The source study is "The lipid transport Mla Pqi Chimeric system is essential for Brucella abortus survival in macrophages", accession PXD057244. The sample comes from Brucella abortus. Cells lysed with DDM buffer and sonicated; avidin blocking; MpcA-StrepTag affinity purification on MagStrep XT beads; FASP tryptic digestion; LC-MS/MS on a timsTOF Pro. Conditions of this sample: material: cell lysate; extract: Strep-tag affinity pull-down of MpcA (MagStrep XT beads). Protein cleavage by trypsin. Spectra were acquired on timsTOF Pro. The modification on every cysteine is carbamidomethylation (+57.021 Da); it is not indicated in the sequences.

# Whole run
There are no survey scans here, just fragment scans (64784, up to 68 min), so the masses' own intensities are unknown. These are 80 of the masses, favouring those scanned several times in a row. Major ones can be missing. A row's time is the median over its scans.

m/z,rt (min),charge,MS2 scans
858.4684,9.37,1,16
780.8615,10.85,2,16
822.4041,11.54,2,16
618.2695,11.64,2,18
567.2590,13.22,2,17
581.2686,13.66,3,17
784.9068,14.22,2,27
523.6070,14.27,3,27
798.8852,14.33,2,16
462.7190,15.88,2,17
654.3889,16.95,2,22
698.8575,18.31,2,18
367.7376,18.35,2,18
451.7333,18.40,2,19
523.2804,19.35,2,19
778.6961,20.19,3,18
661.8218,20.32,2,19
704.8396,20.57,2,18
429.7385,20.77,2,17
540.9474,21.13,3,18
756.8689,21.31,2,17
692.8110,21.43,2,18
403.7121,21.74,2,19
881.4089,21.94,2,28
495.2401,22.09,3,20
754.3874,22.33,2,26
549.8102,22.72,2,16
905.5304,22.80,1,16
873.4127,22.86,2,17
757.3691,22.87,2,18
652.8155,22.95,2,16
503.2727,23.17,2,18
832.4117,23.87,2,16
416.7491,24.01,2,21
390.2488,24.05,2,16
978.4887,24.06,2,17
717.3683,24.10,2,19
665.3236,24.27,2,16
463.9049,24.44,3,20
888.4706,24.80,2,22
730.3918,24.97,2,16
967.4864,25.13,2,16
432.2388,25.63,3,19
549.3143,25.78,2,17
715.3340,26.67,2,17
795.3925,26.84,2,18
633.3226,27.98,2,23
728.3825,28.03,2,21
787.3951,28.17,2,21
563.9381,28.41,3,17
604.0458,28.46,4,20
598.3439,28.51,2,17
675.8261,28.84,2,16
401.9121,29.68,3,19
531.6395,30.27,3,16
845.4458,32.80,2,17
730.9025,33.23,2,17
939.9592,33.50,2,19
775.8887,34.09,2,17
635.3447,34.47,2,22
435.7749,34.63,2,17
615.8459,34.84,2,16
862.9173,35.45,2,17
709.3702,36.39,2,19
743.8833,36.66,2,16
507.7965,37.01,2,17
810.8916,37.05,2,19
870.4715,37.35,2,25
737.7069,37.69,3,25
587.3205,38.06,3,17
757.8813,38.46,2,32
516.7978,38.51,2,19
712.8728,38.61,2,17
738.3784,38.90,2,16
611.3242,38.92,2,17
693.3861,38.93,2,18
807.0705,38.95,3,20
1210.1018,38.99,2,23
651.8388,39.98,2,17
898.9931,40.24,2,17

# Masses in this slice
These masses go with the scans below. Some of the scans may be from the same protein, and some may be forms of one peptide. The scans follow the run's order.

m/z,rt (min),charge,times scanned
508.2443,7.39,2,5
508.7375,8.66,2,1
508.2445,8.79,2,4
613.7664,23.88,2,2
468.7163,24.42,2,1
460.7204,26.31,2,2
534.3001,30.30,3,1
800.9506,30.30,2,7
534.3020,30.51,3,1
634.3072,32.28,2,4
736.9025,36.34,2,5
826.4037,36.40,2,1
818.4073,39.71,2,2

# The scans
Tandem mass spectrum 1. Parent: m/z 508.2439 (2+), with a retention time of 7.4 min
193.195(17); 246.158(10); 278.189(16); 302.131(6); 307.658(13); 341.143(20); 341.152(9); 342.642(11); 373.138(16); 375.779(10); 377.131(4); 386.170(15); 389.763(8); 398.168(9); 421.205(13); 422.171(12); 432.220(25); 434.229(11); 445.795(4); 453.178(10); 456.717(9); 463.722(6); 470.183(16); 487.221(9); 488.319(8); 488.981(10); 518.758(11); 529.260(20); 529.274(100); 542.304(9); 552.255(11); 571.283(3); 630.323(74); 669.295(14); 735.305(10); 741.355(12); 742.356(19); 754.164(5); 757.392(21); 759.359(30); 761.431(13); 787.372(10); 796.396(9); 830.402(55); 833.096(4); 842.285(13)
Ranking:
1. ANAETPADAR (very strong, 99%)
Assigned peaks: 246.158 y2 | 386.170 b4 | 432.220 y4 | 463.722 y9-H2O^2 | 470.183 b5-NH3 | 487.221 b5 | 529.274 y5 | 630.323 y6 | 741.355 y7-H2O | 759.359 y7 | 830.402 y8

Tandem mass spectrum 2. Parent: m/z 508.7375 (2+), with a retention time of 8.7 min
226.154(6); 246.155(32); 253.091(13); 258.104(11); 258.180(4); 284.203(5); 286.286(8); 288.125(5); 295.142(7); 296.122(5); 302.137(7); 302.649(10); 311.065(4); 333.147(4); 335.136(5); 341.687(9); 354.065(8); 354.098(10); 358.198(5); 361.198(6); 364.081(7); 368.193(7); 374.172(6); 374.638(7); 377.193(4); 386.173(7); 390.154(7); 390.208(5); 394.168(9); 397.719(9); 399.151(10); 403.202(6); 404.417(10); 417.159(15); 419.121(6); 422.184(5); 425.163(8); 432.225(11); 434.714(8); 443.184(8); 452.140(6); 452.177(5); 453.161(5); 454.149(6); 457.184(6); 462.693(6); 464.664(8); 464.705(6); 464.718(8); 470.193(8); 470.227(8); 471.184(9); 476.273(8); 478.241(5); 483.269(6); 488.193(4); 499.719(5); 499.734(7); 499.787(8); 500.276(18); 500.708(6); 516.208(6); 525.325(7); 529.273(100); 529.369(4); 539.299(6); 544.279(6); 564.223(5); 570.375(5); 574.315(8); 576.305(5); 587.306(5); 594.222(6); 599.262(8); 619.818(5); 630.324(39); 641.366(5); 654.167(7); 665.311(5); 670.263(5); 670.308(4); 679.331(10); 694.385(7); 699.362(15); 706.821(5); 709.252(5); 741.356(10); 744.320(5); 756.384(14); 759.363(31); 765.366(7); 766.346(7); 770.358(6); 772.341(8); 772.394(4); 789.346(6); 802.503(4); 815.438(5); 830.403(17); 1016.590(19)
Relative to scan 1, the neutral mass is about 0.99 Da heavier. The peaks in common include that scan's y2, y4, y5, y6, y7 and y8.
Ranking:
1. AN[Deamidated]AETPADAR (very strong, 98%)
Assigned peaks: 246.155 y2 | 258.104 b3 | 302.137 internal-AET | 417.159 internal-N[Deamidated]AET | 432.225 y4 | 464.705 y9-NH3^2 | 470.193 b5-H2O | 488.193 b5 | 499.734 precursor-H2O^2 | 529.273 y5 | 630.324 y6 | 741.356 y7-H2O | 759.363 y7 | 830.403 y8

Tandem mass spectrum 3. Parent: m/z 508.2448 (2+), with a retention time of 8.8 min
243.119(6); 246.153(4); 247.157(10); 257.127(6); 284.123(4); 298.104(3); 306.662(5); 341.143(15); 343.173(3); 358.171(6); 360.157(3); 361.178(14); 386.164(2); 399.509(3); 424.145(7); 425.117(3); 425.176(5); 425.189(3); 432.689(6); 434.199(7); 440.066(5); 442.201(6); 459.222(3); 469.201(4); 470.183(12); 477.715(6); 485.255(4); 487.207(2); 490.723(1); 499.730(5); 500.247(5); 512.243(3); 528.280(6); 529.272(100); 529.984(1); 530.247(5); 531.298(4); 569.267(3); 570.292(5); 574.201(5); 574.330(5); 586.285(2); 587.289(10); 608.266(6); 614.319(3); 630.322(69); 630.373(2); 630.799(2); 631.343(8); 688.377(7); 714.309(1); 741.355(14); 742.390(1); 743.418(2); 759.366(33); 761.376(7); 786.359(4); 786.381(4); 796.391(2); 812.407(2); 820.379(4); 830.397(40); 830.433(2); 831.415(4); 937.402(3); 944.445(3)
The same precursor as scan 1. Recurring here: scan 1's b4, y2, y5, y6, y7 and y8.
Ranking:
1. ANAETPADAR (very strong, 99%)
Assigned peaks: 246.153 y2 | 257.127 b3 | 284.123 internal-PAD | 306.662 y6-H2O^2 | 343.173 y3-H2O | 358.171 a4 | 361.178 y3 | 386.164 b4 | 459.222 a5 | 469.201 b5-H2O | 470.183 b5-NH3 | 487.207 b5 | 499.730 precursor-NH3^2 | 512.243 y5-NH3 | 529.272 y5 | 630.322 y6 | 741.355 y7-H2O | 759.366 y7 | 830.397 y8 | 944.445 y9

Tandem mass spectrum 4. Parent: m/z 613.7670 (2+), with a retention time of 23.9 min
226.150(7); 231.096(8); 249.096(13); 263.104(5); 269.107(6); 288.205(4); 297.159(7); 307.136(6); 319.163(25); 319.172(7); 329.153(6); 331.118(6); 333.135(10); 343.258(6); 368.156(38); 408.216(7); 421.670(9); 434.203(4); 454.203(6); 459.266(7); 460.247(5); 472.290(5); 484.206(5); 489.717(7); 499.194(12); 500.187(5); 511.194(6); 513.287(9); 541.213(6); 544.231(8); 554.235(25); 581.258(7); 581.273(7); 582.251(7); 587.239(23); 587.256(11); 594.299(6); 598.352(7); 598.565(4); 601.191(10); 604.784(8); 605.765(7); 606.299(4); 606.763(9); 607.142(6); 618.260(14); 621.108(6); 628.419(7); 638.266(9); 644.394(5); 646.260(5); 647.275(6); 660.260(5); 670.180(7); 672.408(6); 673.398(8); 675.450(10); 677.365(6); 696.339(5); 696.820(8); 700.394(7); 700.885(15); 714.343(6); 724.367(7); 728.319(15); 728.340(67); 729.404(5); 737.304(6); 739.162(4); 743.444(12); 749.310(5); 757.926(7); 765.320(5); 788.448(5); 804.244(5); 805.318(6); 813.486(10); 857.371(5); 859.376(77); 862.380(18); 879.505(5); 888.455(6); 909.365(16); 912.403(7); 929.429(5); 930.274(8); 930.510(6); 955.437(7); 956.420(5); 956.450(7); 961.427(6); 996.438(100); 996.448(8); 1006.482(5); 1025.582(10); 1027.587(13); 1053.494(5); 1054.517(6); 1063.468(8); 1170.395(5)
Ranking:
1. TEHMFFDGSR (very strong, 99%)
Assigned peaks: 231.096 b2 | 319.172 y3 | 368.156 b3 | 434.203 y4 | 489.717 y8-H2O^2 | 499.194 b4 | 541.213 internal-MFFD | 554.235 y9-H2O^2 | 581.273 y5 | 646.260 b5 | 728.340 y6 | 859.376 y7 | 996.438 y8

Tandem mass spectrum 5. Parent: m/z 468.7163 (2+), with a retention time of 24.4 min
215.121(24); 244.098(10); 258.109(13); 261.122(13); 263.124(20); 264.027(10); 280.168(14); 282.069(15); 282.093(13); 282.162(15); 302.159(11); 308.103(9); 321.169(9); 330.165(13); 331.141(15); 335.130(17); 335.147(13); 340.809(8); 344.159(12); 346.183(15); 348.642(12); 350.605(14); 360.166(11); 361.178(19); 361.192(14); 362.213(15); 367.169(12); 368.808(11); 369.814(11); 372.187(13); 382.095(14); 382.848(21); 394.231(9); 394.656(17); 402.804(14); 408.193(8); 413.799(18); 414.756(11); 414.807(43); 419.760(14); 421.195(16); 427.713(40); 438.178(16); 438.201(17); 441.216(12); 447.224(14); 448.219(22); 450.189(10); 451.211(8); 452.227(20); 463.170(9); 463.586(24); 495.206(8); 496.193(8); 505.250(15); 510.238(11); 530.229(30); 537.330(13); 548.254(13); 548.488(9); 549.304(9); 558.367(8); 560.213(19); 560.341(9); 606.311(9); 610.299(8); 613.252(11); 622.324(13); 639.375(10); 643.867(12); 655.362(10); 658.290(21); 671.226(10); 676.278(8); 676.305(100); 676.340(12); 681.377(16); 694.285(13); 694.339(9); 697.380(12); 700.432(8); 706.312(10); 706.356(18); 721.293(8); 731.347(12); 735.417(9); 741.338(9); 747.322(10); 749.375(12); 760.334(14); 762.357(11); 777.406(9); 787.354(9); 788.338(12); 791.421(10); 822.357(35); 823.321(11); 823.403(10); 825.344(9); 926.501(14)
Ranking:
1. LM[Oxidation]EWADR (moderate, 65%)
Assigned peaks: 261.122 b2 | 344.159 y3-NH3 | 361.178 y3 | 530.229 y4-NH3 | 658.290 y5-H2O | 676.305 y5

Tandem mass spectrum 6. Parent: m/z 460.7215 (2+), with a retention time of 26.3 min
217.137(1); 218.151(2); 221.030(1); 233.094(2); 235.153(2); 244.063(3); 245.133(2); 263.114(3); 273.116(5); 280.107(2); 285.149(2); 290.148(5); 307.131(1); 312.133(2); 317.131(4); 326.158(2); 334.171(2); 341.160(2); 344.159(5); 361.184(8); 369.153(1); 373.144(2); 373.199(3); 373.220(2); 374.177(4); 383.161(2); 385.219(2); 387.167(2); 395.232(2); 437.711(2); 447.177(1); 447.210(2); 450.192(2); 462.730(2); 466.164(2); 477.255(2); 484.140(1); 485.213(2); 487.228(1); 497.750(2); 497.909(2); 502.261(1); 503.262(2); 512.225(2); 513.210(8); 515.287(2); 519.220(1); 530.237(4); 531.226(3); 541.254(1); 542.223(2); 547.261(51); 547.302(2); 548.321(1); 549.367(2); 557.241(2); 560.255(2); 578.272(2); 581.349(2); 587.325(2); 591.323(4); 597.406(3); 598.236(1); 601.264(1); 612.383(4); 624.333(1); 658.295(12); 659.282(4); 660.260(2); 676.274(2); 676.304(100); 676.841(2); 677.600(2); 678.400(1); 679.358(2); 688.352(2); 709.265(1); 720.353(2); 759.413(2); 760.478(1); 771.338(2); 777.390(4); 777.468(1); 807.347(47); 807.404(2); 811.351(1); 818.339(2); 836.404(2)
Ranking:
1. LMEWADR (very strong, 99%)
Assigned peaks: 217.137 a2 | 245.133 b2 | 273.116 y2-NH3 | 290.148 y2 | 344.159 y3-NH3 | 361.184 y3 | 369.153 internal-EWA-H2O | 374.177 b3 | 387.167 internal-EWA | 530.237 y4-NH3 | 547.261 y4 | 560.255 b4 | 658.295 y5-H2O | 659.282 y5-NH3 | 676.304 y5 | 807.347 y6

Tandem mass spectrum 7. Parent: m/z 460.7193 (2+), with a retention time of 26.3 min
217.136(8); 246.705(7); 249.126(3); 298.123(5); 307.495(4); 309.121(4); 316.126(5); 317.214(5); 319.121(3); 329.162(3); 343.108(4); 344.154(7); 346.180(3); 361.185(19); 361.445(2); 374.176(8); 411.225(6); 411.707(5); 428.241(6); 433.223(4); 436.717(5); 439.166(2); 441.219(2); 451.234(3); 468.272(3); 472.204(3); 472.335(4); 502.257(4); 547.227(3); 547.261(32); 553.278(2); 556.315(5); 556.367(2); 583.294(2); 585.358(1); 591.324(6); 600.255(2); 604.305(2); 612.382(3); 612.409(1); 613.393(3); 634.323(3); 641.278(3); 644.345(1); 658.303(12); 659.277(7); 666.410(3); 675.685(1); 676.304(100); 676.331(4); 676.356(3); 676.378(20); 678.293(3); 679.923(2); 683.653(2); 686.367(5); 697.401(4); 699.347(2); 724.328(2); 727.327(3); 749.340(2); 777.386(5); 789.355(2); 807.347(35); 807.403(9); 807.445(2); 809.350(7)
Same precursor as scan 6 and at about the same time. Shared peaks include scan 6's b3, y3, y4, y5 and y6.
Ranking:
1. LMEWADR (very strong, 99%)
Assigned peaks: 217.136 a2 | 344.154 y3-NH3 | 346.180 a3 | 361.185 y3 | 374.176 b3 | 547.261 y4 | 658.303 y5-H2O | 659.277 y5-NH3 | 676.304 y5 | 807.347 y6

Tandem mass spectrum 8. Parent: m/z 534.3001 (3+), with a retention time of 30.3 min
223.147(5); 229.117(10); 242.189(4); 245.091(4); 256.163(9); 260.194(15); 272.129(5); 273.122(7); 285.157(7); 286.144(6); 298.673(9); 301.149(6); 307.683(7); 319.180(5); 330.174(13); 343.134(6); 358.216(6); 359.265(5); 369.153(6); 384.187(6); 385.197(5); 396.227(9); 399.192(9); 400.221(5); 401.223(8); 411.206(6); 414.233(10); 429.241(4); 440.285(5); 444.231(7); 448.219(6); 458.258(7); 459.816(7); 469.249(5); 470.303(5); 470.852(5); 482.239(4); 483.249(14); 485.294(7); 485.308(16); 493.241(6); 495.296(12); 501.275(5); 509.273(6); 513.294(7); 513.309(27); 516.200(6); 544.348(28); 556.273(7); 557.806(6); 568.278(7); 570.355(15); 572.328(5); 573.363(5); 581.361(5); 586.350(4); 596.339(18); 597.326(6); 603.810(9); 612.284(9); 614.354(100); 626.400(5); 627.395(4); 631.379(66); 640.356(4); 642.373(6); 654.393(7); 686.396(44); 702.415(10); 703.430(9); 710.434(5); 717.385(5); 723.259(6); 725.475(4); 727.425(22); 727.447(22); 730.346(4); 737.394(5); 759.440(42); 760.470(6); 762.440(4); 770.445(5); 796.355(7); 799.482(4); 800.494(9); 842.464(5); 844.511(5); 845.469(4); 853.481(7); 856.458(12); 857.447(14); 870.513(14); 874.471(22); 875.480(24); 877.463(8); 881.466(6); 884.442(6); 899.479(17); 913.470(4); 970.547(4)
Ranking:
1. KGDVITIDGASGQVLK (very strong, 99%)
Assigned peaks: 229.117 internal-ID | 242.189 y2-H2O | 260.194 y2 | 273.122 internal-SGQ | 285.157 internal-GQV | 298.673 b6-H2O^2 | 301.149 b3 | 307.683 b6^2 | 359.265 y3 | 400.221 b4 | 470.303 y4-NH3 | 485.308 a5 | 495.296 b5-H2O | 513.309 b5 | 544.348 y5 | 596.339 b6-H2O | 597.326 b6-NH3 | 614.354 b6 | 631.379 y6 | 642.373 y13-NH3^2 | 702.415 y7 | 727.425 b7 | 759.440 y8 | 842.464 b8 | 856.458 y9-H2O | 857.447 y9-NH3 | 874.471 y9 | 875.480 y9 M+1 | 881.466 b9-H2O | 899.479 b9

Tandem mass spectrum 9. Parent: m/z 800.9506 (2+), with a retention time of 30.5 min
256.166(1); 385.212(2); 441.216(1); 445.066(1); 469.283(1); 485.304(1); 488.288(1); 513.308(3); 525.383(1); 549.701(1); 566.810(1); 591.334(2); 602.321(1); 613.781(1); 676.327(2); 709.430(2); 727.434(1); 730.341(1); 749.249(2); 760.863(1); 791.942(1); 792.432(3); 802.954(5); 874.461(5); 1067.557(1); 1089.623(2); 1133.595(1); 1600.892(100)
Same neutral mass as scan 8, in a different charge state and at about the same time. Recurring here: that scan's b5, b7 and y9.
Ranking:
1. KGDVITIDGASGQVLK (weak, 60%)
Assigned peaks: 513.308 b5 | 709.430 b7-H2O | 727.434 b7 | 791.942 precursor-H2O^2 | 792.432 precursor-NH3^2 | 874.461 y9 | 1600.892 precursor

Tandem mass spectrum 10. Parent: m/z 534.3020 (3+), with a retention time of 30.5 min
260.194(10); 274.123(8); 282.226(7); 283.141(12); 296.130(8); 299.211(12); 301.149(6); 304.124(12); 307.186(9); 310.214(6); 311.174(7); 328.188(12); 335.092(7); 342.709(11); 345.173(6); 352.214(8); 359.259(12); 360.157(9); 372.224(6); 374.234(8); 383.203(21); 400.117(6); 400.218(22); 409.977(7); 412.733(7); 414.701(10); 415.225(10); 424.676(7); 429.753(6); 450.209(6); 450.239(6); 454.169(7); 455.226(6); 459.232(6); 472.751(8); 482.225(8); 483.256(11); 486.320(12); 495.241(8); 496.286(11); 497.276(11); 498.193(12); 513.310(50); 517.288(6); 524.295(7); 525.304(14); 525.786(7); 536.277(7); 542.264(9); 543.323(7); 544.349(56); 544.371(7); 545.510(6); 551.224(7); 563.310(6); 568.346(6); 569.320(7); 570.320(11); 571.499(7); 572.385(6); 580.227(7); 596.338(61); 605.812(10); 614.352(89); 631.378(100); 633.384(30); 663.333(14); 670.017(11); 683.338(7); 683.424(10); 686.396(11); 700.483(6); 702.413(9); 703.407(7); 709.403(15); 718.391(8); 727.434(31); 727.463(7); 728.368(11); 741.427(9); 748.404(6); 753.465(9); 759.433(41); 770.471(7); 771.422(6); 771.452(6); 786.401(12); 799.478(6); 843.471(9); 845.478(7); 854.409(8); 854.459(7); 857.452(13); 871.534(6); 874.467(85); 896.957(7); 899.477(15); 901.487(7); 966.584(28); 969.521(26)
The same precursor as scan 8 and at about the same time. The peaks in common include scan 8's b9, y2, y3, y5, y6, y7, y8 and y9.
Ranking:
1. KGDVITIDGASGQVLK (very strong, 99%)
Assigned peaks: 260.194 y2 | 283.141 b3-H2O | 301.149 b3 | 307.186 y6-H2O^2 | 328.188 internal-DVI | 342.709 y7-H2O^2 | 359.259 y3 | 372.224 a4 | 400.218 b4 | 412.733 b8-H2O^2 | 450.239 b9^2 | 496.286 b5-NH3 | 513.310 b5 | 536.277 y11-NH3^2 | 544.349 y5 | 596.338 b6-H2O | 614.352 b6 | 631.378 y6 | 702.413 y7 | 727.434 b7 | 741.427 y8-H2O | 759.433 y8 | 857.452 y9-NH3 | 874.467 y9 | 899.477 b9 | 969.521 y10-H2O

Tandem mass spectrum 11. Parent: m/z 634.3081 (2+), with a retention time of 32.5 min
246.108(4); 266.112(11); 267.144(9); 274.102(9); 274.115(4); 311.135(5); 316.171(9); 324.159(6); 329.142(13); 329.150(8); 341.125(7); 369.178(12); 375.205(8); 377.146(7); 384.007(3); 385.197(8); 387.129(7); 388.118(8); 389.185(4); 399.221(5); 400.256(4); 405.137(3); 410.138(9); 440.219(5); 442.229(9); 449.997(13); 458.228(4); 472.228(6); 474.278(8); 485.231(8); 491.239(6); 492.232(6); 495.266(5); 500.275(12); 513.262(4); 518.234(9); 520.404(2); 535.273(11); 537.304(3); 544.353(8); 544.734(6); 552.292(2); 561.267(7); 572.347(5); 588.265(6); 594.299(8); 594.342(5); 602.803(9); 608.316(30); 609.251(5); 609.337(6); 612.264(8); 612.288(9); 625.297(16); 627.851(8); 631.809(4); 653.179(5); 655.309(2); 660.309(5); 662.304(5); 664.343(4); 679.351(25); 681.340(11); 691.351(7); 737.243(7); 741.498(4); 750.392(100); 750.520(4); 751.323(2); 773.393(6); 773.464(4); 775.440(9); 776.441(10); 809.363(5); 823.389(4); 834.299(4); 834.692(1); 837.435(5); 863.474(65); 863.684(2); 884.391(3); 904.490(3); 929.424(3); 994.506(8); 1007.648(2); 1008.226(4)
Ranking:
1. N[Deamidated]GTMLAAGQTFR (weak, 60%)
Assigned peaks: 246.108 a3 | 274.102 b3 | 316.171 internal-MLA | 377.146 a4 | 387.129 b4-H2O | 388.118 b4-NH3 | 405.137 b4 | 518.234 b5 | 608.316 y5 | 625.297 precursor-H2O^2 | 660.309 b7 | 679.351 y6 | 750.392 y7 | 863.474 y8 | 994.506 y9

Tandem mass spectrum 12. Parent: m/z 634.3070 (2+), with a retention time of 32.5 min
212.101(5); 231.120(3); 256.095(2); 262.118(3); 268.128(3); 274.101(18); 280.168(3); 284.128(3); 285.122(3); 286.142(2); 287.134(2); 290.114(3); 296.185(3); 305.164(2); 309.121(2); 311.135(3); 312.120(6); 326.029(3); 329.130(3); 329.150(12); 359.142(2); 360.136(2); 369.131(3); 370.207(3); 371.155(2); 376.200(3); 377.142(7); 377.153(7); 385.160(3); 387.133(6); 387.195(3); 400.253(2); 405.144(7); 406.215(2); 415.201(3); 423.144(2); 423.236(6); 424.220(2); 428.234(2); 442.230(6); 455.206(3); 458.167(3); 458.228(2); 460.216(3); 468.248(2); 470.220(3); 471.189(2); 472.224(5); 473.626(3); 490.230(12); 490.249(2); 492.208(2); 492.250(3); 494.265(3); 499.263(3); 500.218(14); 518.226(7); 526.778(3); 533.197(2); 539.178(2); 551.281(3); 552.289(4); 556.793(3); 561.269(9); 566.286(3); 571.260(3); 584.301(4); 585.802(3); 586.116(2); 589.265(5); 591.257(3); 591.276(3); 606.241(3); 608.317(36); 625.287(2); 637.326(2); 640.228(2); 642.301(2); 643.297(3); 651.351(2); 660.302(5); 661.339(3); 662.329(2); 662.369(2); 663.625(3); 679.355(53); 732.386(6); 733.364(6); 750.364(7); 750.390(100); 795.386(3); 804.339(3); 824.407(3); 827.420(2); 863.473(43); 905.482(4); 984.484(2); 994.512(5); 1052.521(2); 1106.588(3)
Ranking:
1. N[Deamidated]GTMLAAGQTFR (very strong, 99%)
Assigned peaks: 256.095 b3-H2O | 274.101 b3 | 287.134 internal-GQT | 290.114 internal-GTM | 305.164 y2-NH3 | 387.133 b4-H2O | 405.144 b4 | 423.236 y3 | 490.230 a5 | 500.218 b5-H2O | 518.226 b5 | 561.269 a6 | 571.260 b6-H2O | 589.265 b6 | 608.317 y5 | 660.302 b7 | 661.339 y6-H2O | 662.329 y6-NH3 | 679.355 y6 | 732.386 y7-H2O | 733.364 y7-NH3 | 750.390 y7 | 863.473 y8 | 994.512 y9

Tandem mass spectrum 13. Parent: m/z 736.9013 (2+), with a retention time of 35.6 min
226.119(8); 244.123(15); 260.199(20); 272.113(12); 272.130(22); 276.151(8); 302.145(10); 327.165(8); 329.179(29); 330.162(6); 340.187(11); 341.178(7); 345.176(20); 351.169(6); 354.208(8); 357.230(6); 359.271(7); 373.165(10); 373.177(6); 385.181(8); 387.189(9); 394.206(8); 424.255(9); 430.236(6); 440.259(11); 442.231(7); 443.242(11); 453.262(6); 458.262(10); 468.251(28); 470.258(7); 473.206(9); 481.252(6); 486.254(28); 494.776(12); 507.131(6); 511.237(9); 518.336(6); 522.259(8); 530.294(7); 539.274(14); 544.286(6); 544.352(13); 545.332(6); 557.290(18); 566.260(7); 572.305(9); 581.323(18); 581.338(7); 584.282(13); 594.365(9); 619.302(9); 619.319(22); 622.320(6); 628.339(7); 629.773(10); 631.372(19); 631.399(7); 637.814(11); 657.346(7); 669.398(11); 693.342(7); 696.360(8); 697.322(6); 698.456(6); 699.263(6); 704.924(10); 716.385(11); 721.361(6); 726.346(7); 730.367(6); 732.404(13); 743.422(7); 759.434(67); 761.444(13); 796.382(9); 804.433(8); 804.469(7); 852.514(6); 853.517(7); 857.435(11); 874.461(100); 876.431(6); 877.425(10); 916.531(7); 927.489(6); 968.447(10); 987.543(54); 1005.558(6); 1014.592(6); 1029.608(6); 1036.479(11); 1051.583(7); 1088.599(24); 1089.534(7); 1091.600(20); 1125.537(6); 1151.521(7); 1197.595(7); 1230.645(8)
Compared with scan 8, this peptide measures about 128.09 Da lighter. Recurring here: that scan's y2, y3, y5, y6, y8 and y9. Shifted by that mass: scan 8's b6 to 486.254 (b5 here).
Ranking:
1. GDVITIDGASGQVLK (very strong, 99%)
Assigned peaks: 260.199 y2 | 359.271 y3 | 387.189 internal-TIDG | 458.262 a5 | 468.251 b5-H2O | 486.254 b5 | 544.352 y5 | 581.323 b6-H2O | 631.372 y6 | 696.360 b7-H2O | 759.434 y8 | 857.435 y9-NH3 | 874.461 y9 | 987.543 y10 | 1088.599 y11

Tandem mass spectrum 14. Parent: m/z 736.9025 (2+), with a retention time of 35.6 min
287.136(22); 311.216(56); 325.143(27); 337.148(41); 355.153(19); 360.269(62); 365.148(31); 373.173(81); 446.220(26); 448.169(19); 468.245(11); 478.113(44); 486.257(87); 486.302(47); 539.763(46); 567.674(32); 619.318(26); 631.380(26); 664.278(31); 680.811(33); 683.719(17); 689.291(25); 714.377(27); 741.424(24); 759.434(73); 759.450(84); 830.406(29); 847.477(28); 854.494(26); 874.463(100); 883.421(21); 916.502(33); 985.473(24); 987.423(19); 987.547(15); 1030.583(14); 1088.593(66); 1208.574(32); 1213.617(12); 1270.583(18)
The same precursor as scan 13 and at about the same time. Recurring here: that scan's b5, y6, y8, y9, y10 and y11.
Ranking:
1. GDVITIDGASGQVLK (strong, 90%)
Assigned peaks: 468.245 b5-H2O | 486.257 b5 | 631.380 y6 | 714.377 b7 | 741.424 y8-H2O | 759.434 y8 | 874.463 y9 | 987.547 y10 | 1088.593 y11 | 1213.617 b13

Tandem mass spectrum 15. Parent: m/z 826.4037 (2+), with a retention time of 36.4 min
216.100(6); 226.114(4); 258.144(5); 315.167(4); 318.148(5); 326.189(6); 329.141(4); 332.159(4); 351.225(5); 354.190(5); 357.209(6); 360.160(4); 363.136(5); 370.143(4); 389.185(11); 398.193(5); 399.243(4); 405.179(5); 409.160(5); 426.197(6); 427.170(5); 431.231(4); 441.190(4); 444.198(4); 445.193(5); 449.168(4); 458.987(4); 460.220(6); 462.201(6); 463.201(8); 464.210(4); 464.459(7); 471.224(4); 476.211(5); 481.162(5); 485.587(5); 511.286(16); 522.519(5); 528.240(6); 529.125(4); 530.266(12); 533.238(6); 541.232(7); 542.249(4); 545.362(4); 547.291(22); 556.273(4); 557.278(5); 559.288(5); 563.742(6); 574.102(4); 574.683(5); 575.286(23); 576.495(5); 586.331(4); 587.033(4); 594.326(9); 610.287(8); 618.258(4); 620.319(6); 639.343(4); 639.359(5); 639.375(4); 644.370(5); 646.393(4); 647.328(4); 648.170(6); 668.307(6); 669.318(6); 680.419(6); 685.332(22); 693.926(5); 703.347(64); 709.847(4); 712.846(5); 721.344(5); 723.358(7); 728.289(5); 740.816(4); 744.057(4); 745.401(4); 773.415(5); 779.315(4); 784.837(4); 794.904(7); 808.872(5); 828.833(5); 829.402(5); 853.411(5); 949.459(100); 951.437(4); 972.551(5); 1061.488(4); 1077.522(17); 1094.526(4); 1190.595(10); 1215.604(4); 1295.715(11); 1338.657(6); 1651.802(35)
Ranking:
1. GSVAM[Oxidation]LQPELSGDFGK (strong, 90%)
Assigned peaks: 258.144 internal-SVA | 315.167 b4 | 318.148 internal-VAM[Oxidation] | 389.185 internal-M[Oxidation]LQ | 405.179 internal-SVAM[Oxidation] | 431.231 internal-VAM[Oxidation]L | 444.198 b5-H2O | 460.220 internal-AM[Oxidation]LQ | 462.201 b5 | 511.286 b6-CH4SO | 530.266 y10-H2O^2 | 547.291 a6 | 557.278 b6-H2O | 575.286 b6 | 610.287 y6 | 639.343 b7-CH4SO | 669.318 y12^2 | 685.332 b7-H2O | 703.347 b7 | 723.358 y7 | 949.459 y9 | 1077.522 y10 | 1190.595 y11 | 1651.802 precursor

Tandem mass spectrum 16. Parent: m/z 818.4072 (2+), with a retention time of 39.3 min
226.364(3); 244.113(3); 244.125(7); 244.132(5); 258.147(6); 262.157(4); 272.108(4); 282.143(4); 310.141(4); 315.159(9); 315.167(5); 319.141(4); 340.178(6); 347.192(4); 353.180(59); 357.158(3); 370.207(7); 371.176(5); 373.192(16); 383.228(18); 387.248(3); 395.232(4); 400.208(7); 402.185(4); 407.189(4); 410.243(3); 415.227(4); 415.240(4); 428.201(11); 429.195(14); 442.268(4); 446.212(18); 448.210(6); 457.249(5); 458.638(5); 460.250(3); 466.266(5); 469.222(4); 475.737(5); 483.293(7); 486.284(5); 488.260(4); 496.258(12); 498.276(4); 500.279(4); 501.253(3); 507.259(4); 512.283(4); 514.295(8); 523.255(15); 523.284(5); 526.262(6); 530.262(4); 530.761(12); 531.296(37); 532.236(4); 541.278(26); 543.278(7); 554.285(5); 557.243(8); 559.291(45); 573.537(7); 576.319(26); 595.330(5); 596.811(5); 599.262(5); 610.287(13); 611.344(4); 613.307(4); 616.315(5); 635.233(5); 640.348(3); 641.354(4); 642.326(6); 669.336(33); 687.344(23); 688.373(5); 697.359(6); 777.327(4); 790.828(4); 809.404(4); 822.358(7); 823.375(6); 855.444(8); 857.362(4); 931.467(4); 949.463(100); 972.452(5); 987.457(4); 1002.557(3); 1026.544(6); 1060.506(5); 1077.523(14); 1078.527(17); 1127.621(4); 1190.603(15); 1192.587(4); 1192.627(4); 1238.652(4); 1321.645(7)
Relative to scan 15, this peptide measures about 15.99 Da lighter. The peaks in common include that scan's b4, y6, y9, y10 and y11. Shifted by that mass: scan 15's b5 to 446.212, b6 to 559.291, b7 to 687.344.
Ranking:
1. GSVAMLQPELSGDFGK (strong, 90%)
Assigned peaks: 244.132 b3 | 258.147 internal-SVA | 315.167 b4 | 373.192 internal-MLQ | 415.240 internal-VAML | 428.201 b5-H2O | 446.212 b5 | 523.255 y5 | 530.262 y10-H2O^2 | 530.761 y10-NH3^2 | 531.296 a6 | 541.278 b6-H2O | 559.291 b6 | 610.287 y6 | 669.336 b7-H2O | 687.344 b7 | 809.404 precursor-H2O^2 | 931.467 y9-H2O | 949.463 y9 | 1026.544 b10 | 1060.506 y10-NH3 | 1077.523 y10 | 1078.527 y10 M+1 | 1190.603 y11 | 1321.645 y12

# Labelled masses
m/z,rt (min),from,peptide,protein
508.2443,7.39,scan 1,ANAETPADAR,ppdK
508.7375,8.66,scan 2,AN[Deamidated]AETPADAR,ppdK
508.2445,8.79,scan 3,ANAETPADAR,ppdK
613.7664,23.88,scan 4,TEHMFFDGSR,ppdK
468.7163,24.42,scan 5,LM[Oxidation]EWADR (uncertain),"ppdK, if the peptide is right"
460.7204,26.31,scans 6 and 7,LMEWADR,ppdK
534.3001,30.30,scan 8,KGDVITIDGASGQVLK,ppdK
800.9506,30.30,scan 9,KGDVITIDGASGQVLK (uncertain),"ppdK, if the peptide is right"
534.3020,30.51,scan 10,KGDVITIDGASGQVLK,ppdK
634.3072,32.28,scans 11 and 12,N[Deamidated]GTMLAAGQTFR,ppdK
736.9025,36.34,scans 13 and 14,GDVITIDGASGQVLK,ppdK
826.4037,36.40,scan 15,GSVAM[Oxidation]LQPELSGDFGK,ppdK
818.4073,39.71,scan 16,GSVAMLQPELSGDFGK,ppdK

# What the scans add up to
- Scans 1, 2, 3, 4, 6, 7, 8, 10, 12, 13, 14, 15 and 16: 7 peptides of Pyruvate, phosphate dikinase (ppdK, Q57EM2). These scans cover residues 493-543, 551-560 and 575-584 of its 887 residues. Scans 5, 9 and 11 may belong here too.